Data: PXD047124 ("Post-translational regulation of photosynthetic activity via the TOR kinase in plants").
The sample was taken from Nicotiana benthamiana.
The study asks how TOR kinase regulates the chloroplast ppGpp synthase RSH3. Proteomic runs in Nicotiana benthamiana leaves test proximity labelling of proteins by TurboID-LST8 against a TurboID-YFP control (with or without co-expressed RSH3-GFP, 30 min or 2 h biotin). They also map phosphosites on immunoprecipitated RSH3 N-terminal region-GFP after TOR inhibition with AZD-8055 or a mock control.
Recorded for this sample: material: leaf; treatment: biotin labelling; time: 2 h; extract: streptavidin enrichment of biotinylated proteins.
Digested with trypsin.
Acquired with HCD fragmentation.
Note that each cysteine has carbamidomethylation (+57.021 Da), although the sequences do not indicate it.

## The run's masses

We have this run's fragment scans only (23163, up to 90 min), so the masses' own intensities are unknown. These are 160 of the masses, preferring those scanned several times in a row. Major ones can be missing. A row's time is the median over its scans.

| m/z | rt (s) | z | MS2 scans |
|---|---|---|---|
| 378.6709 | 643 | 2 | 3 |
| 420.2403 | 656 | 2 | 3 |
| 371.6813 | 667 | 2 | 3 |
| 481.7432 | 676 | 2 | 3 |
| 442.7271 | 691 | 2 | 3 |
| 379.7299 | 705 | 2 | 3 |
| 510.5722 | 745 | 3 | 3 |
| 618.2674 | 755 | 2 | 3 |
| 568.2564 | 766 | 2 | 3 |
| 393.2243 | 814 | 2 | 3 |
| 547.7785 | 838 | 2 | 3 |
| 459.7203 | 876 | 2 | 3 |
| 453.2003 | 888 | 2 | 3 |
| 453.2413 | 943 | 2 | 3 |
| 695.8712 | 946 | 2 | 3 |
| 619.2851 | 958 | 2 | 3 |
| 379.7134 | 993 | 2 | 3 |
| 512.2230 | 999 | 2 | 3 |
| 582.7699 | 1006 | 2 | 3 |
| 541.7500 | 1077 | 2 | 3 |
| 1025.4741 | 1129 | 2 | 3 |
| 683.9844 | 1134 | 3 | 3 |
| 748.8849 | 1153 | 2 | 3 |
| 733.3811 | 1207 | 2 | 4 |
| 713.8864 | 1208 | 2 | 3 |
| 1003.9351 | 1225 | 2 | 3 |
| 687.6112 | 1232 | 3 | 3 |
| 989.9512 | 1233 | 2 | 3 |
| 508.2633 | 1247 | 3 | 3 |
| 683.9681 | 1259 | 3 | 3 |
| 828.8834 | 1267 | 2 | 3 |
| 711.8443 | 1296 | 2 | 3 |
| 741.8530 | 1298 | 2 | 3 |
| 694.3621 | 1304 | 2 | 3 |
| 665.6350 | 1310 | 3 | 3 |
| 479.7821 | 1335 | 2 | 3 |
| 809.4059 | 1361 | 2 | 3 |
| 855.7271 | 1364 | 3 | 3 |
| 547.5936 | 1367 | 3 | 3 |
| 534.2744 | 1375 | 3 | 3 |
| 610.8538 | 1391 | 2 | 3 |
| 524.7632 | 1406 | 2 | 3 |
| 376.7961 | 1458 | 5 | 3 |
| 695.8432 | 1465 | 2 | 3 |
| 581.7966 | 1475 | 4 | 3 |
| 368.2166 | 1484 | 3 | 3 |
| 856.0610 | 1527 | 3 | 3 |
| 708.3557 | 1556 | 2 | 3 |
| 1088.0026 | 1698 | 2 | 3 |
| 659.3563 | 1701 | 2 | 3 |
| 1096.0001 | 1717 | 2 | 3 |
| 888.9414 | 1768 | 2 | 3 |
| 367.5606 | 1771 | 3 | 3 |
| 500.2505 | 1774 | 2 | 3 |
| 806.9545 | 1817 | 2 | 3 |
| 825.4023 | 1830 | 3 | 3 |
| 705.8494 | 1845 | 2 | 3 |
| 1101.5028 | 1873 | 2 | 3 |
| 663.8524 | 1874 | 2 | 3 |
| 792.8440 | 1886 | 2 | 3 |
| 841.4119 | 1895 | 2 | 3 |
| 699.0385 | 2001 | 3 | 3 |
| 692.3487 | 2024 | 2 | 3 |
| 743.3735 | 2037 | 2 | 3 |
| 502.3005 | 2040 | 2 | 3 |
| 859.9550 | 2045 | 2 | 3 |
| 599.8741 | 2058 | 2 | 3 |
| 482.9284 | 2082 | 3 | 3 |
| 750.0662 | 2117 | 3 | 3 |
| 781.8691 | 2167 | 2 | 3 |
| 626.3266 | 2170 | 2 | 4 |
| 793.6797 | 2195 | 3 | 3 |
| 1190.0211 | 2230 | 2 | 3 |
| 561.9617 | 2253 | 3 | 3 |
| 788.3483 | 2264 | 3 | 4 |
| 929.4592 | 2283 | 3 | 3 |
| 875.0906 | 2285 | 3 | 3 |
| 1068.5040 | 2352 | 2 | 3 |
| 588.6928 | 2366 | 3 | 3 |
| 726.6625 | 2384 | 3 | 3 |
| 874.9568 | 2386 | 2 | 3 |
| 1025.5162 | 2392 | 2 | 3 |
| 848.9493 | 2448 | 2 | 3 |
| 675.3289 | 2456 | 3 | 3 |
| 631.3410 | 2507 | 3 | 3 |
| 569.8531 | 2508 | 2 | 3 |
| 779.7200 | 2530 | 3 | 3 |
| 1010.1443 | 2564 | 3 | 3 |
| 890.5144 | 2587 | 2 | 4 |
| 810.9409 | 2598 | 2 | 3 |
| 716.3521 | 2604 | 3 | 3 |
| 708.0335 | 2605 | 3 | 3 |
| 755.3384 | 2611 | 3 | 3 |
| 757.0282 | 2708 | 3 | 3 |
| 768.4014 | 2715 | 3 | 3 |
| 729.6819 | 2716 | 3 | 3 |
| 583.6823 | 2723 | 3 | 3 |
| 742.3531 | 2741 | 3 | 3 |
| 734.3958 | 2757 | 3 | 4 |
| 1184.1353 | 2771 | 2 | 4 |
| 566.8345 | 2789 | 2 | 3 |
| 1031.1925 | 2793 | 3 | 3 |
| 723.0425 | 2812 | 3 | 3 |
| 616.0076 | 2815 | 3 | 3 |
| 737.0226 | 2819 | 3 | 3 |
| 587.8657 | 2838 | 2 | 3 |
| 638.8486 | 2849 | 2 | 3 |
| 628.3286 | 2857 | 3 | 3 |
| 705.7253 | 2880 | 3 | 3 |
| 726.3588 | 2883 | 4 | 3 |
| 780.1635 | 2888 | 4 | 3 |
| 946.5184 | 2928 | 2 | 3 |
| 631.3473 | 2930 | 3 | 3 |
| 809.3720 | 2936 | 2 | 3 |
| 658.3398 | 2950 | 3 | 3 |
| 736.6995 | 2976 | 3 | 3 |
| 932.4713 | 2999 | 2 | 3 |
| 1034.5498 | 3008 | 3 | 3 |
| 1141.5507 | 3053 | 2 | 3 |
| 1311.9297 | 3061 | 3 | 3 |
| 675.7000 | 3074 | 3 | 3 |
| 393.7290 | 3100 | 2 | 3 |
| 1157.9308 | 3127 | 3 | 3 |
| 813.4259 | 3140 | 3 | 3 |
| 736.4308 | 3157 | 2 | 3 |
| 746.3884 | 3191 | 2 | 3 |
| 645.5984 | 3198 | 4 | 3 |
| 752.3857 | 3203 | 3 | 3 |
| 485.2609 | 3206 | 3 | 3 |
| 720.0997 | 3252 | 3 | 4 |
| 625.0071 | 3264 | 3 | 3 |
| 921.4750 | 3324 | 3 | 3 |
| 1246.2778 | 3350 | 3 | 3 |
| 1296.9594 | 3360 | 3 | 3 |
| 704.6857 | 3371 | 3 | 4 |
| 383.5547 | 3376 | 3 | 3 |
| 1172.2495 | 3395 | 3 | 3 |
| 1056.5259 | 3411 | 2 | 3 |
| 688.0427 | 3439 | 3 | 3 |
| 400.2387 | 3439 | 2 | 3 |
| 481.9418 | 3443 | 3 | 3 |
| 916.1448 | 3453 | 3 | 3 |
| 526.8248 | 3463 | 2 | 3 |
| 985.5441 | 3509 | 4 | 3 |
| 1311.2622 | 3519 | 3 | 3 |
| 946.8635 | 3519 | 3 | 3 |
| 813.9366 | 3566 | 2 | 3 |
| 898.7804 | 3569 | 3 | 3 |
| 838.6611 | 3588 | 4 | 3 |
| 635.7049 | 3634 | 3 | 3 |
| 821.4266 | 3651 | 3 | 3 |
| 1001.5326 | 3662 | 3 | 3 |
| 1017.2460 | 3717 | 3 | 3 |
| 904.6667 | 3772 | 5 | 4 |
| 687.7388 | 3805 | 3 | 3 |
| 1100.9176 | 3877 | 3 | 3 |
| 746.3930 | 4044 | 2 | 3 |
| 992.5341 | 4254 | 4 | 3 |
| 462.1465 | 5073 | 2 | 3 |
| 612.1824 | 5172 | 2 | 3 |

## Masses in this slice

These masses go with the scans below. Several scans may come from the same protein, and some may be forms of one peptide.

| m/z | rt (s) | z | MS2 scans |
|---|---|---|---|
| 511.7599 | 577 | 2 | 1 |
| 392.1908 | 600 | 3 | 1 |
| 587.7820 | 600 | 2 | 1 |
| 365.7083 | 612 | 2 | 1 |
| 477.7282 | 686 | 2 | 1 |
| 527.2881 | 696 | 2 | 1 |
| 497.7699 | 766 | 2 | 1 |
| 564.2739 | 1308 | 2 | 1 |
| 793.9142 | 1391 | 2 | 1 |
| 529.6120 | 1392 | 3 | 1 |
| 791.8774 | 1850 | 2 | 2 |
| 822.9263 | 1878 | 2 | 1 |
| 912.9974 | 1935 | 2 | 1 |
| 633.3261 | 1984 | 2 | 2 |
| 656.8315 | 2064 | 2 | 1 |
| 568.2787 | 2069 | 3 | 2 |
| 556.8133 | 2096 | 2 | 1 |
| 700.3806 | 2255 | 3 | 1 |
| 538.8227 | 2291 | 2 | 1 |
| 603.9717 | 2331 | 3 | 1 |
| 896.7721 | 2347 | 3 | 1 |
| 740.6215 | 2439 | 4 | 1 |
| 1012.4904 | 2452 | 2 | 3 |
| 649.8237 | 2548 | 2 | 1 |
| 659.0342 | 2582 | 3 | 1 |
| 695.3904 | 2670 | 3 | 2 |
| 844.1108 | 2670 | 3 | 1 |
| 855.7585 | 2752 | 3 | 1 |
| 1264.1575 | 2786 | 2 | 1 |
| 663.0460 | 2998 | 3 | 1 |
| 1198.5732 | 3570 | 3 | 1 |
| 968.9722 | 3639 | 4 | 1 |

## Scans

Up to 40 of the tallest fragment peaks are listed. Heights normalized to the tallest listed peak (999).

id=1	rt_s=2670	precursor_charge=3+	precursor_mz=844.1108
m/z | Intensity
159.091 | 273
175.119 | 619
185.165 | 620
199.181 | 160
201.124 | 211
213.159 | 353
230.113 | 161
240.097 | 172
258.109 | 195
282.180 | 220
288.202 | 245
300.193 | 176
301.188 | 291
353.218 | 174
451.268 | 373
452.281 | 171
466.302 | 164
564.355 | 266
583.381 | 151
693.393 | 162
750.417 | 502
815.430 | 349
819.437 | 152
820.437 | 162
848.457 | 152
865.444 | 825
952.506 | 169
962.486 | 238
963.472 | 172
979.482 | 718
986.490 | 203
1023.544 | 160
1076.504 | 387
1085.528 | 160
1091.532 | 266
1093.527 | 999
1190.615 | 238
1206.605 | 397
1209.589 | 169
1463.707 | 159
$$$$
Annotation: y1 +R (175.12), y2 +I (288.20), y3 +Y (451.27), y4 +L (564.36), y5 +E (693.39), y6 +G (750.42), y12 (1463.71), b2 +VL (213.16), b3 +S (300.19), b6 +LGL (583.38), b3-H2O (282.18), b5-H2O (452.28), a2 (185.17)
Interpretation: VLSLGLLNQEEELNNNGELYIR
Estimated confidence: probable, 90%
Protein: Protein ECERIFERUM 1 (LOC107800178, A0A1S4AQ59, Nicotiana tabacum)

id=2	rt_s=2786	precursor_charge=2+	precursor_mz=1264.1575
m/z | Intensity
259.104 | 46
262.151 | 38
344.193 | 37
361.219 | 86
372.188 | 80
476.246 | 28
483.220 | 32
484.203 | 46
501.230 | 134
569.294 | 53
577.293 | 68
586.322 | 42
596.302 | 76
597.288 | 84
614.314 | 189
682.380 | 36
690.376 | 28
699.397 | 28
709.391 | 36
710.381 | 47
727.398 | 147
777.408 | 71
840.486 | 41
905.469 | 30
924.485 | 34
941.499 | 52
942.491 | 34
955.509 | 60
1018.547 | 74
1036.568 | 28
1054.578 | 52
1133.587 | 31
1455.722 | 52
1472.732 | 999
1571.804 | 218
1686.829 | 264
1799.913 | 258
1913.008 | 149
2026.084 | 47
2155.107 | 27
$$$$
Annotation: y2 +SR (262.15), b3 +GSN (259.10), b4 +I (372.19), b5 +E (501.23), b6 +I (614.31), b7 +I (727.40), b8 +L (840.49), b9 +D (955.51), b10 +V (1054.58), b5-H2O (483.22), b5-NH3 (484.20), b6-H2O (596.30), b6-NH3 (597.29), b7-H2O (709.39), b10-H2O (1036.57), a4 (344.19), a6 (586.32)
Interpretation: GSNIEIILDVPNQDLESLTDPSR as its M+2 isotope
Estimated confidence: likely, 80%
Also possible: GSNIEIILDVPN(deam)QDLESLTDPSR as its M+1 isotope (unlikely, 5%)
The extra dalton could be deamidation or an isotope peak.
Protein: Glucan endo-1,3-beta-glucosidase, acidic isoform GI9-like (LOC104229886, A0A1U7WQQ4, Nicotiana sylvestris)

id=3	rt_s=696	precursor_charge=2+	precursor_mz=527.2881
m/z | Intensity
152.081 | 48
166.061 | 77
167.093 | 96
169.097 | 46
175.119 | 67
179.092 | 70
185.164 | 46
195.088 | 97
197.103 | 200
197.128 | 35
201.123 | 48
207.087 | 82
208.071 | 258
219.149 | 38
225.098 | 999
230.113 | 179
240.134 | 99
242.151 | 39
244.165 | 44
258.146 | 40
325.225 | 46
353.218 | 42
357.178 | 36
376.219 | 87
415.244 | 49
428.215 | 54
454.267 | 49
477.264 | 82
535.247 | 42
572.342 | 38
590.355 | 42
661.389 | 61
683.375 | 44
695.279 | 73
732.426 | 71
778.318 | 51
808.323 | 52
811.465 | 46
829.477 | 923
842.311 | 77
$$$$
Annotation: y3 +TQK (376.22), y4 +T (477.26), y5 +L (590.36), y6 +A (661.39), y7 +A (732.43), y8 +P (829.48), y8++ (415.24), b2 +SH (225.10), y2-NH3 (258.15), y5-H2O (572.34), y8-H2O (811.47), b2-H2O (207.09), a2 (197.10), PA internal (169.10), TQ internal (230.11), PAA internal (240.13), PAAL internal (353.22), PAALT internal (454.27)
Interpretation: SHPAALTTQK
Estimated confidence: confident, 99%
Protein: PDR-type ACB transporter (NbPDR2a, A0A0H5AWB5, Nicotiana benthamiana)

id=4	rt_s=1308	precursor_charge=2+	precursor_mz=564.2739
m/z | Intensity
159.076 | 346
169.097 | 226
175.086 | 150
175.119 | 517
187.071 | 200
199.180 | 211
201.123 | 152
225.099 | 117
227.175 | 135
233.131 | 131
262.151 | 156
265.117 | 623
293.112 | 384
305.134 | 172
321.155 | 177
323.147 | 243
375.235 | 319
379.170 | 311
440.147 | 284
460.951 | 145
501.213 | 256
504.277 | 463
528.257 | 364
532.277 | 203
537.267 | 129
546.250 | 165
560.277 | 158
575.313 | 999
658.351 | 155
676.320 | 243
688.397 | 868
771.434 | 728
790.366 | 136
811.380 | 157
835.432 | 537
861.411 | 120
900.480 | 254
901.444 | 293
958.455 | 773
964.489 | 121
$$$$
Annotation: y1 +R (175.12), y2 +S (262.15), y3 +L (375.24), y4 +E (504.28), y5 +A (575.31), y6 +L (688.40), y7 +M(ox) (835.43), b2 +YE (293.11), b3 +M(ox) (440.15), y7-CH4SO (771.43), y8-CH4SO (900.48), a2 (265.12), p-CH4SO++ (532.28), LS internal (201.12)
Interpretation: YEM(ox)LAELSR
Estimated confidence: confident, 99%
Protein: PDR-type ACB transporter (NbPDR2a, A0A0H5AWB5, Nicotiana benthamiana)

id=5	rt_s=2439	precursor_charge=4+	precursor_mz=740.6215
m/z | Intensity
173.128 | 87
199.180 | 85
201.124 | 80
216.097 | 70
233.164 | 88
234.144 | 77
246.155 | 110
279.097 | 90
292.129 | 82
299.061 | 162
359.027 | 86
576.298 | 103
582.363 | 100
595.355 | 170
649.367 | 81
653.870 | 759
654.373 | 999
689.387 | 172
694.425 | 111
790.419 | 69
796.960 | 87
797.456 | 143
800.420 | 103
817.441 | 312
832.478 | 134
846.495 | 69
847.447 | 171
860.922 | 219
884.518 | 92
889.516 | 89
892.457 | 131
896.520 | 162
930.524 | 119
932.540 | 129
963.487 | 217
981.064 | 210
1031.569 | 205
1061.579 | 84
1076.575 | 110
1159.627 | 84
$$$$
Annotation: y5 (649.37), y7 +NE (892.46), y8 +A (963.49), y9 +L (1076.58), b5 (595.36), b6 +V (694.43), b15++ (860.92)
Interpretation: REPLVVGKPSTFM(ox)M(ox)DYLANEFNIQK
Estimated confidence: probable, 90%
Protein: Phosphoglycolate phosphatase 1A, chloroplastic (LOC107759700, A0AC58SHY4, Nicotiana tabacum)

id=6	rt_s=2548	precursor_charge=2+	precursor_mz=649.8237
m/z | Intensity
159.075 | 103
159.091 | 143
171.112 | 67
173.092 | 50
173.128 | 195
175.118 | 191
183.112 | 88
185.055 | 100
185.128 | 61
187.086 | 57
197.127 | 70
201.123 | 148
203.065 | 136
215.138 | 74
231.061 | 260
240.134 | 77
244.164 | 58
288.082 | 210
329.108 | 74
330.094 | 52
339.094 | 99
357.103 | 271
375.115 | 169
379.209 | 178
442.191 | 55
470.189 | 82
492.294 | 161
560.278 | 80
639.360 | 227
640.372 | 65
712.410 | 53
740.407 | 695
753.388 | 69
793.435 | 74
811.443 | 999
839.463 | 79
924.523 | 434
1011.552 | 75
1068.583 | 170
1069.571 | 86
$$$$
Annotation: y1 +R (175.12), y3 +GF (379.21), y4 +I (492.29), y5 +F (639.36), y6 +T (740.41), y7 +A (811.44), y8 +L (924.52), y9 +S (1011.55), y10 +G (1068.58), b2 +DD (231.06), b3 +G (288.08), b4 +S (375.12), y7-H2O (793.44), b4-H2O (357.10), b5-H2O (470.19), a2 (203.07), IG internal (171.11), AT internal (173.09), SL-CO internal (173.13), SL-H2O internal (183.11), LA internal (185.13), SL internal (201.12)
Interpretation: DDGSLATFIGFR
Estimated confidence: confident, 99%
Protein: Glutamate dehydrogenase (LOC104217259, A0A1U7VHC4, Nicotiana sylvestris)

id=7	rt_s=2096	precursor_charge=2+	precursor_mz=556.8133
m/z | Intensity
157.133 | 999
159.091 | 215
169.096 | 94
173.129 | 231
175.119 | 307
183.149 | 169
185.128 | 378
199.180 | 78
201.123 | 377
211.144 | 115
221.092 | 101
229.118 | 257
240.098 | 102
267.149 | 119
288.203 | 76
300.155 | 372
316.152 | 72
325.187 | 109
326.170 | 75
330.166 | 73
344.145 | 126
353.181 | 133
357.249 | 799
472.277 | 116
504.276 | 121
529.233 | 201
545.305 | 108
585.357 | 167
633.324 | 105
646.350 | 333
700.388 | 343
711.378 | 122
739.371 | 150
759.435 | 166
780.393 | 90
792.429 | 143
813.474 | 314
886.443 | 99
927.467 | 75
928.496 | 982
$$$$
Annotation: y3 +PIK (357.25), y4 +D (472.28), y5 +L (585.36), y6 +D (700.39), y7 +L (813.47), y8 +D (928.50), b2 +AL (185.13), b3 +D (300.16), a2 (157.13), PI-CO internal (183.15), LD-CO internal (201.12), PI internal (211.14), LD internal (229.12), LDP internal (326.17), DLD internal (344.15)
Interpretation: ALDLDLDPIK
Estimated confidence: confident, 99%
Protein: Probable carboxylesterase 8 (LOC104211337, A0A1U7URG2, Nicotiana sylvestris)
Further peaks fit a co-eluting peptide: REDAGPLFFEVTER [z=3] - y1 (175.12), y4 (504.28), b5 (529.23), y5 (633.32), b7 (739.37), y6 (780.39), b8 (886.44)

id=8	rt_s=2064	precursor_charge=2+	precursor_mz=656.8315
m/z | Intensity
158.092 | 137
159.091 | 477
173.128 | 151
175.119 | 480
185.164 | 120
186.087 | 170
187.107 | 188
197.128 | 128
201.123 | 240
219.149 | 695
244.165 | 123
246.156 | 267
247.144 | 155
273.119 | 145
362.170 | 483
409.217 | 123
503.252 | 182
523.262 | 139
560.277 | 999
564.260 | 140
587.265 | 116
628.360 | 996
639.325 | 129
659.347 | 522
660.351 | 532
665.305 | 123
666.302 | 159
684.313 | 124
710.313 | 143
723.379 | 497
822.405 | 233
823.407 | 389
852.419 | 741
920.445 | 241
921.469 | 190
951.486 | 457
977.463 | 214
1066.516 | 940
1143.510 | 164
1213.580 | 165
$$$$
Annotation: y1 +R (175.12), y3 +FS (409.22), y4 +N (523.26), y6 +SI (723.38), y7 +E (852.42), y8 +V (951.49), y9 +D (1066.52), y10 +F (1213.58), b2 +VF (247.14), b3 +D (362.17), y1-NH3 (158.09), a2 (219.15)
Interpretation: VFDVESINFSR
Estimated confidence: confident, 99%
Protein: Late blight resistance protein homolog R1A-3 (LOC104225866, A0A1U7WBN7, Nicotiana sylvestris)

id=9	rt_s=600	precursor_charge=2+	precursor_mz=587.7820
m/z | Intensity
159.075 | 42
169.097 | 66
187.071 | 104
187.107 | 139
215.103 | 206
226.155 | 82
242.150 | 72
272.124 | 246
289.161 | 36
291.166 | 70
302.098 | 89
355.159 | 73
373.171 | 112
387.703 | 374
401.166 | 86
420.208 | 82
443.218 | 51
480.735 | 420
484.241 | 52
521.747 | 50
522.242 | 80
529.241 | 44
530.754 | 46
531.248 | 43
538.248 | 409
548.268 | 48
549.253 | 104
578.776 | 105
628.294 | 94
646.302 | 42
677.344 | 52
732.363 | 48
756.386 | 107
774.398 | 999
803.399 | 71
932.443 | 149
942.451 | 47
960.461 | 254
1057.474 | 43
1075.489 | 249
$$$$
Annotation: y3 +GSK (291.17), y4 +E (420.21), y5 +E (549.25), y6 +K (677.34), y7 +P (774.40), y7++ (387.70), y9 +GE (960.46), y9++ (480.74), y10 +D (1075.49), y10++ (538.25), b2 +VD (215.10), b3 +G (272.12), b4 +E (401.17), y7-H2O (756.39), y8-H2O++ (443.22), y9-H2O (942.45), y10-H2O (1057.47), y10-H2O++ (529.24), a2 (187.11), a4 (373.17), p-H2O++ (578.78), GE-CO internal (159.08), GE internal (187.07), PK internal (226.16), DGE internal (302.10), EPKE internal (484.24), PKEEGS internal (628.29)
Interpretation: VDGEPKEEGSK
Estimated confidence: confident, 99%
Protein: Co-chaperone protein p23 (LOC104220652, A0A1U7VU22, Nicotiana sylvestris)

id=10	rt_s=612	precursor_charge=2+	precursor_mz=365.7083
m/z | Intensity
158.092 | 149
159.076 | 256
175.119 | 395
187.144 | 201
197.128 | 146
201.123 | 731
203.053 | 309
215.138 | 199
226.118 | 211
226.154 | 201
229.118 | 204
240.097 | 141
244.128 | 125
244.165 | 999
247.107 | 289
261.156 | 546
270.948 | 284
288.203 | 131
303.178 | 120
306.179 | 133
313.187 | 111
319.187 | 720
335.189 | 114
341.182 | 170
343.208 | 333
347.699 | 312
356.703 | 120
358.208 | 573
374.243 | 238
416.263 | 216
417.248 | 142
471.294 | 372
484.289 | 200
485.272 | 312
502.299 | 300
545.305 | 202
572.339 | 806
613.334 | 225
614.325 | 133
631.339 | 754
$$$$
Annotation: y2 +PK (244.17), y3 +N (358.21), y4 +I (471.29), y5 +T (572.34), b2 +GT (159.08), y2-H2O (226.15), y3-NH3 (341.18), p-H2O++ (356.70)
Interpretation: GTTINPK
Estimated confidence: probable, 95%
Protein: Valine--tRNA ligase, mitochondrial (LOC104230233, A0A1U7X342, Nicotiana sylvestris)

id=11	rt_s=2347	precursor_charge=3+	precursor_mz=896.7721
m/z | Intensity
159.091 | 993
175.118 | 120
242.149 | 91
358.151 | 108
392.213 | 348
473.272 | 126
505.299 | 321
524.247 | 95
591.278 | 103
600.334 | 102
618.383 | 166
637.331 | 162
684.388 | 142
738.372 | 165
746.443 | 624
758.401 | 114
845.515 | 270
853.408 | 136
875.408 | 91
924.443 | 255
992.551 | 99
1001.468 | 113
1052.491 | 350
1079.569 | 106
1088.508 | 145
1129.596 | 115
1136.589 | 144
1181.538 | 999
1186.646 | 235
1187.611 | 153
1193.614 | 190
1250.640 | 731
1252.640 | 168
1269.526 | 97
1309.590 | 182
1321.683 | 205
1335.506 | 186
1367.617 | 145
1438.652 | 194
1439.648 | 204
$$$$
Annotation: y4 (392.21), y5 +L (505.30), y6 +I (618.38), y8 +GA (746.44), y9 +V (845.52), y10 +M(ox) (992.55), y11 +S (1079.57), y12 +G (1136.59), y13 +G (1193.61), y14 +G (1250.64), y15 +A (1321.68), b5 (524.25), b6 +L (637.33), b7 +T (738.37), b8 +D (853.41), b9 +A (924.44), b10 +Q (1052.49), b11 +E (1181.54), b11++ (591.28), b12 +W (1367.62), b13 +A (1438.65), y14-CH4SO (1186.65), GAI internal (242.15), imm. W (159.09), b13 isotope (1439.65)
Interpretation: DAVTHLTDAQEWAGGGSM(ox)VGAILGSTK
Estimated confidence: confident, 99%
Protein: Phosphoglycolate phosphatase 1A, chloroplastic (LOC107759700, A0AC58SHY4, Nicotiana tabacum)

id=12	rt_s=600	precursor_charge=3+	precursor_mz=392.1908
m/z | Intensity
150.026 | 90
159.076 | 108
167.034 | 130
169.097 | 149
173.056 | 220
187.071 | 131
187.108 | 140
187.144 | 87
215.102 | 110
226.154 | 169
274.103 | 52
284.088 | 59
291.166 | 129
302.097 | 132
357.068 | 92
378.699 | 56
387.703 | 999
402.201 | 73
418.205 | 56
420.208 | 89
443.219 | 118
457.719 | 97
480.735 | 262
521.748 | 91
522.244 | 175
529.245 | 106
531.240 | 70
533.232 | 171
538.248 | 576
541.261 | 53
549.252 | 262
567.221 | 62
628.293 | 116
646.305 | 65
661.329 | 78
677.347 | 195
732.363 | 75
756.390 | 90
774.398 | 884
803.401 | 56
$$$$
The same neutral mass as scan 9, at another charge and at about the same time. Recurring here: that scan's y3, y4, y5, y6, y7, y7++, y9++ and y10++.
Annotation: y3 +GSK (291.17), y4 +E (420.21), y5 +E (549.25), y6 +K (677.35), y7 +P (774.40), y7++ (387.70), y9++ +GE (480.74), y10++ +D (538.25), b2 +VD (215.10), y4-H2O (402.20), y5-H2O (531.24), y7-H2O (756.39), y7-H2O++ (378.70), y8-H2O++ (443.22), y10-H2O++ (529.25), a2 (187.11), GE-CO internal (159.08), DG internal (173.06), GE internal (187.07), PK internal (226.15), EGS internal (274.10), DGE-H2O internal (284.09), DGE internal (302.10), PKEEG internal (541.26), PKEEGS internal (628.29)
Interpretation: VDGEPKEEGSK
Estimated confidence: confident, 99%
Protein: Co-chaperone protein p23 (LOC104220652, A0A1U7VU22, Nicotiana sylvestris)

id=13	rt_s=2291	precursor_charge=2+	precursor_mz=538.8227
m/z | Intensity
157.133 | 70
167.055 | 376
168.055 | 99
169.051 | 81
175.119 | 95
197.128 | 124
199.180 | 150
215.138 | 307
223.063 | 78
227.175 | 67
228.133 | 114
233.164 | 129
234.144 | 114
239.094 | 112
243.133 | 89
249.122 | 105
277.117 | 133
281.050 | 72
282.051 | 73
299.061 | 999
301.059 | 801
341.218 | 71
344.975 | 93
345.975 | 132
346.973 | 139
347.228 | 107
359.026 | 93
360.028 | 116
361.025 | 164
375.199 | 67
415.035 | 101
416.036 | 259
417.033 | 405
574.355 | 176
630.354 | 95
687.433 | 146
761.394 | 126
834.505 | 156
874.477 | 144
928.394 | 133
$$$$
Annotation: y2 +SK (234.14), y3 +I (347.23), y5 +NI (574.36), y6 +L (687.43), y7 +F (834.51), b2 +EL (243.13), a2 (215.14)
Interpretation: ELFLNIISK
Estimated confidence: probable, 90%
Also possible: EIFLNIISK (unlikely, 5%)
The sequence fits with Ile and with Leu.
Protein: Late blight resistance protein homolog R1A-3 (LOC104225866, A0A1U7WBN7, Nicotiana sylvestris)

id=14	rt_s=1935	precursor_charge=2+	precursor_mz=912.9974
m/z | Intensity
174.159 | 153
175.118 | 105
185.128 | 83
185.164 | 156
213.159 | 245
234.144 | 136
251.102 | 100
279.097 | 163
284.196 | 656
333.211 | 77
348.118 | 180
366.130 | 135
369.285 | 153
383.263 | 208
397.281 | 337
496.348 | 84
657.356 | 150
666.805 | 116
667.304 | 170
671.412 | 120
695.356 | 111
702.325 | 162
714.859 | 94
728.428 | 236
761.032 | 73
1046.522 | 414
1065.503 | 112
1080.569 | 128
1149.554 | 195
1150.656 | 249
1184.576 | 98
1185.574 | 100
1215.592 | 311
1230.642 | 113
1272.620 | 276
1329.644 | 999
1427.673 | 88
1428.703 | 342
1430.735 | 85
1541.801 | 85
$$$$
Annotation: y2 +SK (234.14), y3 +V (333.21), y7 (671.41), y8 +G (728.43), y12 (1215.59), y13 +G (1272.62), y14 +G (1329.64), y15 +V (1428.70), y15++ (714.86), y16 +L (1541.80), b2 +IV (213.16), b3 +A (284.20), b4 +L (397.28), b5 +V (496.35), a2 (185.16), a4 (369.29), AL internal (185.13), VALV internal (383.26)
Interpretation: IVALVGGPCTEGPGAIVSK
Estimated confidence: confident, 99%
Protein: Protein transport protein SEC23 (LOC104245199, A0A1U7YII8, Nicotiana sylvestris)

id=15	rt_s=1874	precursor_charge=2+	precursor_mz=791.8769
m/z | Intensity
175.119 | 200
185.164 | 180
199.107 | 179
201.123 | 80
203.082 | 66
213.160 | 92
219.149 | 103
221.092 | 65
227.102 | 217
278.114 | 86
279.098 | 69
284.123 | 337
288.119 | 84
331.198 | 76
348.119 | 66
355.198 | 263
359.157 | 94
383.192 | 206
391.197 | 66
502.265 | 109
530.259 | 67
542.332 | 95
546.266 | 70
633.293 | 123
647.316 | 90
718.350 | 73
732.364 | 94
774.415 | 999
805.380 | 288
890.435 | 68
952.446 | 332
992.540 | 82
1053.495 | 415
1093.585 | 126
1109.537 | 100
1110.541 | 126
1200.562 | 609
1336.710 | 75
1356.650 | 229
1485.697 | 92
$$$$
Annotation: y1 +R (175.12), y6 (546.27), y7 +T (647.32), y8 +A (718.35), y9 +S (805.38), y10 +F (952.45), y11 +T (1053.50), y12 +F (1200.56), y14 +GV (1356.65), y15 +E (1485.70), b2 +PE (227.10), b3 +G (284.12), b4 +V (383.19), b5 +F (530.26), a2 (199.11), a4 (355.20), a5 (502.27)
Interpretation: PEGVFTFSATAGAGDR
Estimated confidence: confident, 99%
Protein: Co-chaperone protein p23 (LOC104220652, A0A1U7VU22, Nicotiana sylvestris)

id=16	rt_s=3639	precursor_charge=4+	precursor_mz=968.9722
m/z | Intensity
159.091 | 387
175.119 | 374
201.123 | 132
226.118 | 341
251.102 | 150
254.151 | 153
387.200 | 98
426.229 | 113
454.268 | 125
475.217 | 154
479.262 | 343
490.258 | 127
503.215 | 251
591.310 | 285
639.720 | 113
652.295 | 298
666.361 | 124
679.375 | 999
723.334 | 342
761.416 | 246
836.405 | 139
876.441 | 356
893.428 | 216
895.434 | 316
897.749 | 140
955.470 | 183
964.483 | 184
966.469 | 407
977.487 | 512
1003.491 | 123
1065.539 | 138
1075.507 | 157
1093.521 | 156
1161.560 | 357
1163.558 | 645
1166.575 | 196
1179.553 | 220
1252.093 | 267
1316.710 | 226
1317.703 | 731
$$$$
Annotation: no ion series assigned
Interpretation: none found

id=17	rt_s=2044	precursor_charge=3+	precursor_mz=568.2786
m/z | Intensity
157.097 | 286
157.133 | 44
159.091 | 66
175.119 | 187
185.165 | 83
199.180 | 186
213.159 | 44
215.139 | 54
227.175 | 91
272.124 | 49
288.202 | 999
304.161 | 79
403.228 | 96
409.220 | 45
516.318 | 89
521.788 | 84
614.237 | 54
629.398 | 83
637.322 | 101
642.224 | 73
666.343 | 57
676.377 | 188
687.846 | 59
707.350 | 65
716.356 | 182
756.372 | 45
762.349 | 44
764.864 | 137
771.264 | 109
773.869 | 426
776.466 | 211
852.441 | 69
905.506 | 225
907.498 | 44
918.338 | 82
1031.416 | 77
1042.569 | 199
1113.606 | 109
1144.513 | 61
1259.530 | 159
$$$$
Annotation: no ion series assigned
Interpretation: unknown
A peptide near this m/z would explain some peaks: GVNGTCAHEFIIDLR [z=3] - b2 (157.10), y1 (175.12), y2 (288.20), y3 (403.23), y5 (629.40), y6 (776.47), y7 (905.51), y8 (1042.57), y9 (1113.61)

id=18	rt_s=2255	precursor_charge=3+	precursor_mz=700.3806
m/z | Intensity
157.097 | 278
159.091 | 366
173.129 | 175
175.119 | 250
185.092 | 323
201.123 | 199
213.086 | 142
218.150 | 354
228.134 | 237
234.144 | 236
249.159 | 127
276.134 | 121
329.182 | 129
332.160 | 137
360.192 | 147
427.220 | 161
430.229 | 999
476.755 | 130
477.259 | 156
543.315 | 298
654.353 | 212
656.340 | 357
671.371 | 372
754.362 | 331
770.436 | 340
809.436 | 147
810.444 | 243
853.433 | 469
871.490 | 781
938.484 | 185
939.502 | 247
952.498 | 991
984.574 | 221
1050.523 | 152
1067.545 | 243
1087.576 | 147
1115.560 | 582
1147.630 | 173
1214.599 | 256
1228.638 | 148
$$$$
Annotation: y2 +AK (218.15), y4 +PD (430.23), y5 +L (543.32), y6 +Q (671.37), y7 +V (770.44), y8 +T (871.49), y9 +L (984.57), y10 +Y (1147.63), b6 (754.36), b7 +V (853.43), b7++ (427.22), b8 +V (952.50), b8++ (476.76), b9 +Y (1115.56), b10 +L (1228.64), y2-NH3 (201.12), y6-NH3 (654.35), b11-H2O++ (656.34), PD-CO internal (185.09), PD internal (213.09), VQ internal (228.13), TVQ internal (329.18), imm. W (159.09), b8++ isotope (477.26)
Interpretation: WAQRPDVVYLTVQLPDAK
Estimated confidence: confident, 99%
Protein: a variant or close relative of Co-chaperone protein p23 (LOC104220652, A0A1U7VU22, Nicotiana sylvestris)

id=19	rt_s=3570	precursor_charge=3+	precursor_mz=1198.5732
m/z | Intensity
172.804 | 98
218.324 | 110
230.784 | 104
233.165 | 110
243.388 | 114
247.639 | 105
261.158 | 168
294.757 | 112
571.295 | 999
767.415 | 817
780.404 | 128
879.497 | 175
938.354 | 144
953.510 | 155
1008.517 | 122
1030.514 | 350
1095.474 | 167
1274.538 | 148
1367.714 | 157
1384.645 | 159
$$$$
Annotation: y5 (571.30), y7 +PV (767.42), y8 +W (953.51), y12 (1384.65), b2 +FL (261.16), a2 (233.17)
Interpretation: FLLPASECEYTLN(deam)SLLDELSTDQWPVPQGNR
Estimated confidence: possible, 50%
Also possible: FLLPASECEYTLNSLLDELSTDQWPVPQGNR as its M+1 isotope (unlikely, 5%)
The extra dalton could be deamidation or an isotope peak.
Protein: Protein transport protein SEC23 (LOC104245199, A0A1U7YII8, Nicotiana sylvestris), if the peptide is right

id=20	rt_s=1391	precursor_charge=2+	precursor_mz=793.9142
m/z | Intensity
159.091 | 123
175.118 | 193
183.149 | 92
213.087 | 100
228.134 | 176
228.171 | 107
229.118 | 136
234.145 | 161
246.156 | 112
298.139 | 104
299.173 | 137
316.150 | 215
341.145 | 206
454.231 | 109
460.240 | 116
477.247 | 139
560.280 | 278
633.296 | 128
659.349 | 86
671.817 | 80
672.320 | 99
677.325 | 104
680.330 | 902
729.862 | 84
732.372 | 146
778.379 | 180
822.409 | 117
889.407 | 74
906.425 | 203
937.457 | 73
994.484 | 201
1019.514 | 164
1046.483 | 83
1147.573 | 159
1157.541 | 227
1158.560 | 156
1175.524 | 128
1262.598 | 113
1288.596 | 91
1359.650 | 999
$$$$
Annotation: y2 +SK (234.15), y4 +GW (477.25), y6 +AE (677.33), y7 +T (778.38), y8 +Q (906.43), y9 +L (1019.51), y10 +Q (1147.57), y11 +D (1262.60), y12 +P (1359.65), y12++ (680.33), y13++ +V (729.86), b2 +KV (228.17), y8-NH3 (889.41), y12-NH3++ (671.82), PD internal (213.09), PDQ internal (341.15), PDQL internal (454.23), imm. W (159.09), y12-NH3++ isotope (672.32)
Interpretation: KVPDQLQTAEGWSK
Estimated confidence: confident, 99%
Protein: Photosystem I reaction center subunit XI, chloroplastic (LOC104221829, A0A1U7WAK9, Nicotiana sylvestris)

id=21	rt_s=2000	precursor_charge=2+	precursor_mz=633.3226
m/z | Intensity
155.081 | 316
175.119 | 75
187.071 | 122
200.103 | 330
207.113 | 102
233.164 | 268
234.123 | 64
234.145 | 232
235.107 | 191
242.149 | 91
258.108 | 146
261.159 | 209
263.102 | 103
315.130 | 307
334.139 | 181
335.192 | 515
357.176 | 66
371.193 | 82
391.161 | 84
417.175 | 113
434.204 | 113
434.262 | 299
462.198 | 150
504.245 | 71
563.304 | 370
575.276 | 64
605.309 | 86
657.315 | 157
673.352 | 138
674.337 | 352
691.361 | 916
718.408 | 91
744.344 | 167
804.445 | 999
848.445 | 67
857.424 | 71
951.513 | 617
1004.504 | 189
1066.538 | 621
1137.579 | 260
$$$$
Annotation: y2 +SK (234.15), y3 +T (335.19), y4 +V (434.26), y5 +E (563.30), y6 +Q (691.36), y7 +L (804.45), y8 +F (951.51), y9 +D (1066.54), y10 +A (1137.58), b3 +GAA (200.10), b4 +D (315.13), b5 +F (462.20), b6 +L (575.28), y6-H2O (673.35), y6-NH3 (674.34), a5 (434.20), AD internal (187.07), FL-CO internal (233.16), DF-CO internal (235.11), LQ internal (242.15), QE internal (258.11), FL internal (261.16), DF internal (263.10), ADF internal (334.14), QEV internal (357.18), LQE internal (371.19), DFLQ internal (504.25)
Interpretation: GAADFLQEVTSK
Estimated confidence: confident, 99%
Protein: PDR-type ACB transporter (NbPDR2a, A0A0H5AWB5, Nicotiana benthamiana)

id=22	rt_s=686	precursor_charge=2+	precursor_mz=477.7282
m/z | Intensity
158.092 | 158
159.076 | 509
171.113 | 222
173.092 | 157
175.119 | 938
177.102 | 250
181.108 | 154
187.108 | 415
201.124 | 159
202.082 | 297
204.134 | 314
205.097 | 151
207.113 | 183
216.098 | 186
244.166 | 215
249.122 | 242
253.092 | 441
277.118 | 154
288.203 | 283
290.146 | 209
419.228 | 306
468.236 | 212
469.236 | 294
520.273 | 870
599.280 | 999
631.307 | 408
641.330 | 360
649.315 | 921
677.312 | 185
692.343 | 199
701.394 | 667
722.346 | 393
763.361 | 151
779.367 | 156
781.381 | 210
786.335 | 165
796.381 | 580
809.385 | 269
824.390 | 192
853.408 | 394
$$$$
Annotation: y2 +GK (204.13), y4 +SQ (419.23), y5 +T (520.27), y6 +E (649.32), y7 +F (796.38), y8 +G (853.41), b2 +TG (159.08), y2-NH3 (187.11), y6-H2O (631.31)
Interpretation: TGFETSQGK
Estimated confidence: confident, 99%
Protein: Probable manganese-transporting ATPase PDR2 (LOC104215489, A0A1U7V615, Nicotiana sylvestris)

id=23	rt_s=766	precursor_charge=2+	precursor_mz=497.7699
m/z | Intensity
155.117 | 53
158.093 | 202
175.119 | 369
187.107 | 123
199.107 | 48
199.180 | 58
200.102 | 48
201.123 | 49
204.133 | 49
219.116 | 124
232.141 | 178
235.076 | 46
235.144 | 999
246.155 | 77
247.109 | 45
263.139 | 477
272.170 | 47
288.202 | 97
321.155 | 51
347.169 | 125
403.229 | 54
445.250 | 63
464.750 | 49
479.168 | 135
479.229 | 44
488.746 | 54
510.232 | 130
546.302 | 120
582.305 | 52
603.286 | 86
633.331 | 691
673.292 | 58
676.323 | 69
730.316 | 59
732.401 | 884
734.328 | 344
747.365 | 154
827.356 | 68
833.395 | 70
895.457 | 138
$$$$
Annotation: y1 +R (175.12), y2 +A (246.16), y4 +AQ (445.25), y5 +T (546.30), y6 +S (633.33), y7 +V (732.40), y8 +Y (895.46), b2 +VY (263.14), y1-NH3 (158.09), a2 (235.14), VS internal (187.11), AQ internal (200.10)
Interpretation: VYVSTAQAR
Estimated confidence: confident, 99%
Protein: folate gamma-glutamyl hydrolase (LOC104220526, A0A1U7VP81, Nicotiana sylvestris)

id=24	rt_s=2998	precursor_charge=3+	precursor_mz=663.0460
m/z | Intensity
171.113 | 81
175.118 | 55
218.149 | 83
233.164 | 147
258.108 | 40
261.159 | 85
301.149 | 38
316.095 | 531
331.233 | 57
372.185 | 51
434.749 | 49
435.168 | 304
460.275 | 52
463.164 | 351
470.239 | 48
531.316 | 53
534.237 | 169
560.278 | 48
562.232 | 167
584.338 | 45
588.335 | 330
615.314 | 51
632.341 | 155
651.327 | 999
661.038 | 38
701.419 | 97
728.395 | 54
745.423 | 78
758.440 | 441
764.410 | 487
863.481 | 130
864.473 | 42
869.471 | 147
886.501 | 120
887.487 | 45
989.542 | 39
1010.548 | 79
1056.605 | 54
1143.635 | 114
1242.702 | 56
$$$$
Annotation: y2 +AK (218.15), y3 +I (331.23), y4 +E (460.28), y5 +A (531.32), y6 +G (588.34), y7 +L (701.42), y8 +G (758.44), y9 +Q (886.50), y11 +GL (1056.61), y12 +S (1143.64), y13 +V (1242.70), b2 +LF (261.16), b6 (632.34), b7 +L (745.42), y9-NH3 (869.47), y9-H2O++ (434.75), b6-NH3 (615.31), b7-NH3 (728.40), a2 (233.16), GAE internal (258.11), SNV internal (301.15), ASNV internal (372.19)
Interpretation: LFASNVLVSGLQGLGAEIAK
Estimated confidence: confident, 99%
Protein: E1 ubiquitin-activating enzyme (LOC104249942, A0A1U7Z1K3, Nicotiana sylvestris)

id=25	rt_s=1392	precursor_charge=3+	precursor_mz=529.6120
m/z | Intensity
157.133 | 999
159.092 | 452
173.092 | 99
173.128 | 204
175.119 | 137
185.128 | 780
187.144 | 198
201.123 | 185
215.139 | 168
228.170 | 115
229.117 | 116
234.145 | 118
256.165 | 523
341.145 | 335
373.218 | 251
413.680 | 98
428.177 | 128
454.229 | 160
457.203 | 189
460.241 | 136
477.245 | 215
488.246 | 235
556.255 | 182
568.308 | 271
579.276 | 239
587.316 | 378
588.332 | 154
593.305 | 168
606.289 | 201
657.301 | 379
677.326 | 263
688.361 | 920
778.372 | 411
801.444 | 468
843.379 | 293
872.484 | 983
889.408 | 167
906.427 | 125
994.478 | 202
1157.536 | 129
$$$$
The same neutral mass as scan 20, in a different charge state and at about the same time. The peaks in common include scan 20's b2, y2, y4, y6, y7 and y8.
Annotation: y2 +SK (234.15), y4 +GW (477.25), y5 +E (606.29), y6 +A (677.33), y7 +T (778.37), y8 +Q (906.43), b2 +KV (228.17), b5 +PDQ (568.31), y8-NH3 (889.41), imm. W (159.09)
Interpretation: KVPDQLQTAEGWSK
Estimated confidence: confident, 99%
Protein: Photosystem I reaction center subunit XI, chloroplastic (LOC104221829, A0A1U7WAK9, Nicotiana sylvestris)
Further peaks fit a co-eluting peptide: AIALTVDTPR [z=2] - y1 (175.12), b2 (185.13), b3 (256.17), y3 (373.22), y4 (488.25), y5 (587.32), y6 (688.36), y7 (801.44), y8 (872.48)

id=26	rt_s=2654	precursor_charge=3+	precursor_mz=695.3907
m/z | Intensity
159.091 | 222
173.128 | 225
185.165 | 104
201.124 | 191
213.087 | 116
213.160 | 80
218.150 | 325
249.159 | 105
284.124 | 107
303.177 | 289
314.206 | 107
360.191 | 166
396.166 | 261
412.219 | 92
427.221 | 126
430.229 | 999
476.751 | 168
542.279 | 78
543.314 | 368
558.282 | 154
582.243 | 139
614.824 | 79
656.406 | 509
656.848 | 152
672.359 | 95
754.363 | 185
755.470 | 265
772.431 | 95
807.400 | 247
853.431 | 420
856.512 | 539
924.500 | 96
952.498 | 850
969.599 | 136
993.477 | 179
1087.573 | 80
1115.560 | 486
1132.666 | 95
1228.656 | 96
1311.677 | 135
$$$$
Annotation: y2 +AK (218.15), y4 +PD (430.23), y5 +L (543.31), y6 +L (656.41), y7 +V (755.47), y8 +T (856.51), y9 +L (969.60), y10 +Y (1132.67), b4 (542.28), b6 +PD (754.36), b7 +V (853.43), b7++ (427.22), b8 +V (952.50), b8++ (476.75), b9 +Y (1115.56), b9++ (558.28), b10 +L (1228.66), b10++ (614.82), y2-NH3 (201.12), y4-H2O (412.22), b11-H2O (1311.68), b11-NH3++ (656.85), a8 (924.50), a9 (1087.57), VL-CO internal (185.17), PD internal (213.09), VL internal (213.16), PDA internal (284.12), LTV internal (314.21), imm. W (159.09)
Interpretation: WAQRPDVVYLTVLLPDAK
Estimated confidence: confident, 99%
Protein: Co-chaperone protein p23 (LOC104220652, A0A1U7VU22, Nicotiana sylvestris)

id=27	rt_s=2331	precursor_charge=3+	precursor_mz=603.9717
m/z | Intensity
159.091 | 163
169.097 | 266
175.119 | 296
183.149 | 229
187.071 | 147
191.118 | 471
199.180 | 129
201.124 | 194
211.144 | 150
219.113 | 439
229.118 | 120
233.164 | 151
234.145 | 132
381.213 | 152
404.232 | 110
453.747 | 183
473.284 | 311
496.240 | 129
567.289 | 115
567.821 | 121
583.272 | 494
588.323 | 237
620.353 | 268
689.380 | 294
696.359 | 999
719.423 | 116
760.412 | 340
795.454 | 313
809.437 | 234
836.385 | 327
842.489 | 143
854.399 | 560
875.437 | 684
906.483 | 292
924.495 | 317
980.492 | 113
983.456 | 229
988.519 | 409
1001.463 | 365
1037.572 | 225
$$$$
Annotation: y2 +SK (234.15), y3 +F (381.21), y4 +D (496.24), y5 +S (583.27), y6 +L (696.36), y7 +L (809.44), b8 (854.40), b9 +F (1001.46), b5-H2O (567.29), b8-H2O (836.39), b9-H2O (983.46)
Interpretation: EAIRDPGDFLLSDFSK
Estimated confidence: probable, 90%
Protein: a variant or close relative of E1 ubiquitin-activating enzyme (LOC104249942, A0A1U7Z1K3, Nicotiana sylvestris)

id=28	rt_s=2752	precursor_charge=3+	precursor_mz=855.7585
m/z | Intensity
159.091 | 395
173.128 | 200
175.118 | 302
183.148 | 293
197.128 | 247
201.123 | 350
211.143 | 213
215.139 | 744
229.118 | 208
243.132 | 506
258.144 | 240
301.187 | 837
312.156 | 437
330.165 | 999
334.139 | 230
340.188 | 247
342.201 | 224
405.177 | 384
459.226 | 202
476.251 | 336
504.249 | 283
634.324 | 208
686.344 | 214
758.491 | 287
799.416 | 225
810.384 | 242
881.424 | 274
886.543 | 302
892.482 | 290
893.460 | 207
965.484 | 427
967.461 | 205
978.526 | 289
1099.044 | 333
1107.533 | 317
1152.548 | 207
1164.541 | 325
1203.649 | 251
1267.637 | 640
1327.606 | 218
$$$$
Annotation: y7 (810.38), y8 +A (881.42), y10 +PE (1107.53), y11 +G (1164.54), y12 +Y (1327.61), b2 +SL (201.12), b3 +G (258.14), b7 (686.34), b8 +I (799.42), a2 (173.13)
Interpretation: SLGEEIGIPIEVYGPEATMTGICK as its M+1 isotope
Estimated confidence: probable, 90%
Protein: a variant or close relative of ATP citrate synthase (LOC104224302, A0A1U7W6I8, Nicotiana sylvestris)

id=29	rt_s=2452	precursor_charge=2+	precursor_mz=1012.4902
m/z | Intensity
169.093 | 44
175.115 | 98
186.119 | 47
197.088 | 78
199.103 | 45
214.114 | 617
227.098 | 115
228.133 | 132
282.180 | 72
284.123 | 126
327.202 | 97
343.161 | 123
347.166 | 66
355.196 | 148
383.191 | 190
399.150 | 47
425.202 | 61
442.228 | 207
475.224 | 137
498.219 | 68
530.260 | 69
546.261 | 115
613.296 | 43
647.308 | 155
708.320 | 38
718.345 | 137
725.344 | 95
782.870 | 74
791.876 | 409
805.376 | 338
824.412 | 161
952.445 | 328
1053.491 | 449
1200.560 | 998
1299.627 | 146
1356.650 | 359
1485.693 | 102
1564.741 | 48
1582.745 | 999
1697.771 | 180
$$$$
Compared with scan 15, the neutral mass is about 441.23 Da heavier. Shared peaks include scan 15's y7, y8, y9, y10, y11, y12, y14 and y15. Moved by the same mass: that scan's b3 to 725.34 (b7 here), b4 to 824.41 (b8 here).
Annotation: y3 +GDR (347.17), y5 +GA (475.22), y6 +A (546.26), y7 +T (647.31), y8 +A (718.35), y9 +S (805.38), y10 +F (952.45), y11 +T (1053.49), y12 +F (1200.56), y13 +V (1299.63), y14 +G (1356.65), y15 +E (1485.69), y16 +P (1582.75), y16++ (791.88), y17 +D (1697.77), b3 +VNL (327.20), b4 +D (442.23), b7 +PEG (725.34), b8 +V (824.41), y16-H2O (1564.74), y16-H2O++ (782.87), b4-NH3 (425.20), b7-NH3 (708.32), NL internal (228.13), PEG internal (284.12), NLD internal (343.16), PEGV internal (383.19), DPEG internal (399.15), PEGVF internal (530.26)
Interpretation: VNLDPEGVFTFSATAGAGDR
Estimated confidence: confident, 99%
Protein: Co-chaperone protein p23 (LOC104220652, A0A1U7VU22, Nicotiana sylvestris)

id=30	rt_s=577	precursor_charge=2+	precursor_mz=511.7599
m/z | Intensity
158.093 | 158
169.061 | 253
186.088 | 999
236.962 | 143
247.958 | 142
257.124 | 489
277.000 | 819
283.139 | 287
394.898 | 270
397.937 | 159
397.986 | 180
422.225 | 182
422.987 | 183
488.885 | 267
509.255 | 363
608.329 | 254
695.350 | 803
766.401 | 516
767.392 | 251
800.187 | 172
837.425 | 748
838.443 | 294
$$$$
Annotation: y4 (422.23), y5 +S (509.26), y6 +V (608.33), y7 +S (695.35), y8 +A (766.40), y9 +A (837.43), b2 +AN (186.09), b3 +A (257.12), b2-NH3 (169.06), a2 (158.09)
Interpretation: ANAASVSTSSK
Estimated confidence: confident, 99%
Protein: Uncharacterized protein LOC104210274 (LOC104210274, A0A1U7V5C6, Nicotiana sylvestris)

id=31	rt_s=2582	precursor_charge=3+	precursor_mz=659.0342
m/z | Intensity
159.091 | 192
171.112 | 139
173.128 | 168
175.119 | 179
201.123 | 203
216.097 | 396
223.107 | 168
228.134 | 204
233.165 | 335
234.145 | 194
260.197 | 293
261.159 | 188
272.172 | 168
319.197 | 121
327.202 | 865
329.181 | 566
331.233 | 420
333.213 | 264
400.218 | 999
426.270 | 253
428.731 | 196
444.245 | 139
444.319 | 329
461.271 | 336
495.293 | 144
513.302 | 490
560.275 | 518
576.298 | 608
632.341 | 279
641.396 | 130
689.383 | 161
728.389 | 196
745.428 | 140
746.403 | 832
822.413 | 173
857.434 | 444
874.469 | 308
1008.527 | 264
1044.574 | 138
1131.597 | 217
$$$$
Annotation: y3 +TAK (319.20), y6 +GAE (576.30), y7 +L (689.38), y8 +G (746.40), y9 +Q (874.47), y11 +GI (1044.57), y12 +S (1131.60), b2 +LF (261.16), b6 (632.34), b7 +L (745.43), y2-NH3 (201.12), y9-NH3 (857.43), y9-H2O++ (428.73), b7-NH3 (728.39), a2 (233.17), GLG internal (228.13), NVL internal (327.20), NVLV internal (426.27)
Interpretation: LFASNVLVSGIQGLGAETAK
Estimated confidence: confident, 99%
Protein: a variant or close relative of E1 ubiquitin-activating enzyme (LOC104249942, A0A1U7Z1K3, Nicotiana sylvestris)

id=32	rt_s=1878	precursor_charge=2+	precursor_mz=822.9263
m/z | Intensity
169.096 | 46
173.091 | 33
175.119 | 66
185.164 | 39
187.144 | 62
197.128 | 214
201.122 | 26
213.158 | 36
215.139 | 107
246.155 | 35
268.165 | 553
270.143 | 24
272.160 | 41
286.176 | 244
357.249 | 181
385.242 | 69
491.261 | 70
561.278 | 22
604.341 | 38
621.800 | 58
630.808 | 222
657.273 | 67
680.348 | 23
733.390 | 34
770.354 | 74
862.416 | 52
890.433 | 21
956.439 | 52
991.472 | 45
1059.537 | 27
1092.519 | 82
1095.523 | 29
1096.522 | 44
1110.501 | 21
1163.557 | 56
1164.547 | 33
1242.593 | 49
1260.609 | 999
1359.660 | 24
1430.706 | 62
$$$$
Annotation: y4 (491.26), y5 +I (604.34), y6 +E (733.39), y8 +EE (991.47), y9 +T (1092.52), y10 +A (1163.56), y11 +P (1260.61), y11++ (630.81), y12++ +V (680.35), y13 +A (1430.71), b2 +IT (215.14), b3 +A (286.18), b4 +V (385.24), y11-H2O (1242.59), y11-H2O++ (621.80), b2-H2O (197.13), b3-H2O (268.17), a2 (187.14), a4 (357.25), PA internal (169.10), TA internal (173.09), PAT internal (270.14), TAV internal (272.16), PATEEE internal (657.27)
Interpretation: ITAVPATEEEIWGTK
Estimated confidence: confident, 99%
Protein: Stem-specific protein TSJT1 (LOC104216878, A0A1U7VTR5, Nicotiana sylvestris)

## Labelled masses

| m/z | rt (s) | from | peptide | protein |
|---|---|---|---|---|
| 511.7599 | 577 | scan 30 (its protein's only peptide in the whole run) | ANAASVSTSSK | Uncharacterized protein LOC104210274 (A0A1U7V5C6) (rests on one peptide) |
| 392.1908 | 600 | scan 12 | VDGEPKEEGSK | Co-chaperone protein p23 (A0A1U7VU22) |
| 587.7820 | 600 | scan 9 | VDGEPKEEGSK | Co-chaperone protein p23 (A0A1U7VU22) |
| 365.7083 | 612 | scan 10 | GTTINPK | Valine--tRNA ligase, mitochondrial (A0A1U7X342) |
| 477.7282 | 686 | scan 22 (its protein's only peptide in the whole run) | TGFETSQGK | Probable manganese-transporting ATPase PDR2 (A0A1U7V615) (rests on one peptide) |
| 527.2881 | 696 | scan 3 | SHPAALTTQK | NbPDR2a |
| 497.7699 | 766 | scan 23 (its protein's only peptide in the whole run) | VYVSTAQAR | folate gamma-glutamyl hydrolase (A0A1U7VP81) (rests on one peptide) |
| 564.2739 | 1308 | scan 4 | YEM(ox)LAELSR | NbPDR2a |
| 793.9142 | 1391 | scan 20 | KVPDQLQTAEGWSK | Photosystem I reaction center subunit XI, chloroplastic (A0A1U7WAK9) |
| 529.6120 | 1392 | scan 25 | KVPDQLQTAEGWSK | Photosystem I reaction center subunit XI, chloroplastic (A0A1U7WAK9) |
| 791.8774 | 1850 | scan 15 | PEGVFTFSATAGAGDR | Co-chaperone protein p23 (A0A1U7VU22) |
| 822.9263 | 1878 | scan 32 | ITAVPATEEEIWGTK | Stem-specific protein TSJT1 (A0A1U7VTR5) |
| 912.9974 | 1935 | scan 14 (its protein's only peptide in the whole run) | IVALVGGPCTEGPGAIVSK | Protein transport protein SEC23 (A0A1U7YII8) (rests on one peptide) |
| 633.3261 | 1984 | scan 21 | GAADFLQEVTSK | NbPDR2a |
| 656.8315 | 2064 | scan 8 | VFDVESINFSR | Late blight resistance protein homolog R1A-3 (A0A1U7WBN7) |
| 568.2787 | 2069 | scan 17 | unknown | - |
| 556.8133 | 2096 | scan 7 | ALDLDLDPIK | Probable carboxylesterase 8 (A0A1U7URG2) |
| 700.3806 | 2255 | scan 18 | WAQRPDVVYLTVQLPDAK | a variant or close relative of Co-chaperone protein p23 (A0A1U7VU22) |
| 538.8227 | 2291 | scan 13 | ELFLNIISK | Late blight resistance protein homolog R1A-3 (A0A1U7WBN7) |
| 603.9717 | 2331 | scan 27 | EAIRDPGDFLLSDFSK | a variant or close relative of E1 ubiquitin-activating enzyme (A0A1U7Z1K3) |
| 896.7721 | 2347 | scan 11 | DAVTHLTDAQEWAGGGSM(ox)VGAILGSTK | Phosphoglycolate phosphatase 1A, chloroplastic (A0AC58SHY4) |
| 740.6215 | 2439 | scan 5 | REPLVVGKPSTFM(ox)M(ox)DYLANEFNIQK | Phosphoglycolate phosphatase 1A, chloroplastic (A0AC58SHY4) |
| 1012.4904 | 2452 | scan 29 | VNLDPEGVFTFSATAGAGDR | Co-chaperone protein p23 (A0A1U7VU22) |
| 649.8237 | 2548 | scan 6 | DDGSLATFIGFR | Glutamate dehydrogenase (A0A1U7VHC4) |
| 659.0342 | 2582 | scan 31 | LFASNVLVSGIQGLGAETAK | a variant or close relative of E1 ubiquitin-activating enzyme (A0A1U7Z1K3) |
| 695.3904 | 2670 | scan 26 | WAQRPDVVYLTVLLPDAK | Co-chaperone protein p23 (A0A1U7VU22) |
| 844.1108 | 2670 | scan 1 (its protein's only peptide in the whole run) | VLSLGLLNQEEELNNNGELYIR | Protein ECERIFERUM 1 (A0A1S4AQ59) (rests on one peptide) |
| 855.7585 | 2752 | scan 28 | SLGEEIGIPIEVYGPEATMTGICK as its M+1 isotope | a variant or close relative of ATP citrate synthase (A0A1U7W6I8) |
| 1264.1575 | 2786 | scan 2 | GSNIEIILDVPNQDLESLTDPSR as its M+2 isotope (uncertain) | Glucan endo-1,3-beta-glucosidase, acidic isoform GI9-like (A0A1U7WQQ4) |
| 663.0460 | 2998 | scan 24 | LFASNVLVSGLQGLGAEIAK | E1 ubiquitin-activating enzyme (A0A1U7Z1K3) |
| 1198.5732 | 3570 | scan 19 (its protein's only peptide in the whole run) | FLLPASECEYTLN(deam)SLLDELSTDQWPVPQGNR (uncertain) | Protein transport protein SEC23 (A0A1U7YII8), if the peptide is right (rests on one peptide) |
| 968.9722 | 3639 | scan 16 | unknown | - |

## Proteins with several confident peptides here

- Scans 3, 4 and 21: 3 peptides of PDR-type ACB transporter (NbPDR2a, A0A0H5AWB5, Nicotiana benthamiana). These scans cover residues 273-281, 441-452 and 500-509 of its 1436 residues.
- Scans 5 and 11: 2 peptides of Phosphoglycolate phosphatase 1A, chloroplastic (LOC107759700, A0AC58SHY4, Nicotiana tabacum). These scans cover residues 247-298 of its 362 residues.
- Scans 8 and 13: 2 peptides of Late blight resistance protein homolog R1A-3 (LOC104225866, A0A1U7WBN7, Nicotiana sylvestris). These scans cover residues 221-229 and 570-580 of its 886 residues.
- Scans 9, 12, 15, 18, 26 and 29: 5 peptides of Co-chaperone protein p23 (LOC104220652, A0A1U7VU22, Nicotiana sylvestris) or of its close relatives.
- Scans 24, 27 and 31: 3 peptides of E1 ubiquitin-activating enzyme (LOC104249942, A0A1U7Z1K3, Nicotiana sylvestris) or of its close relatives.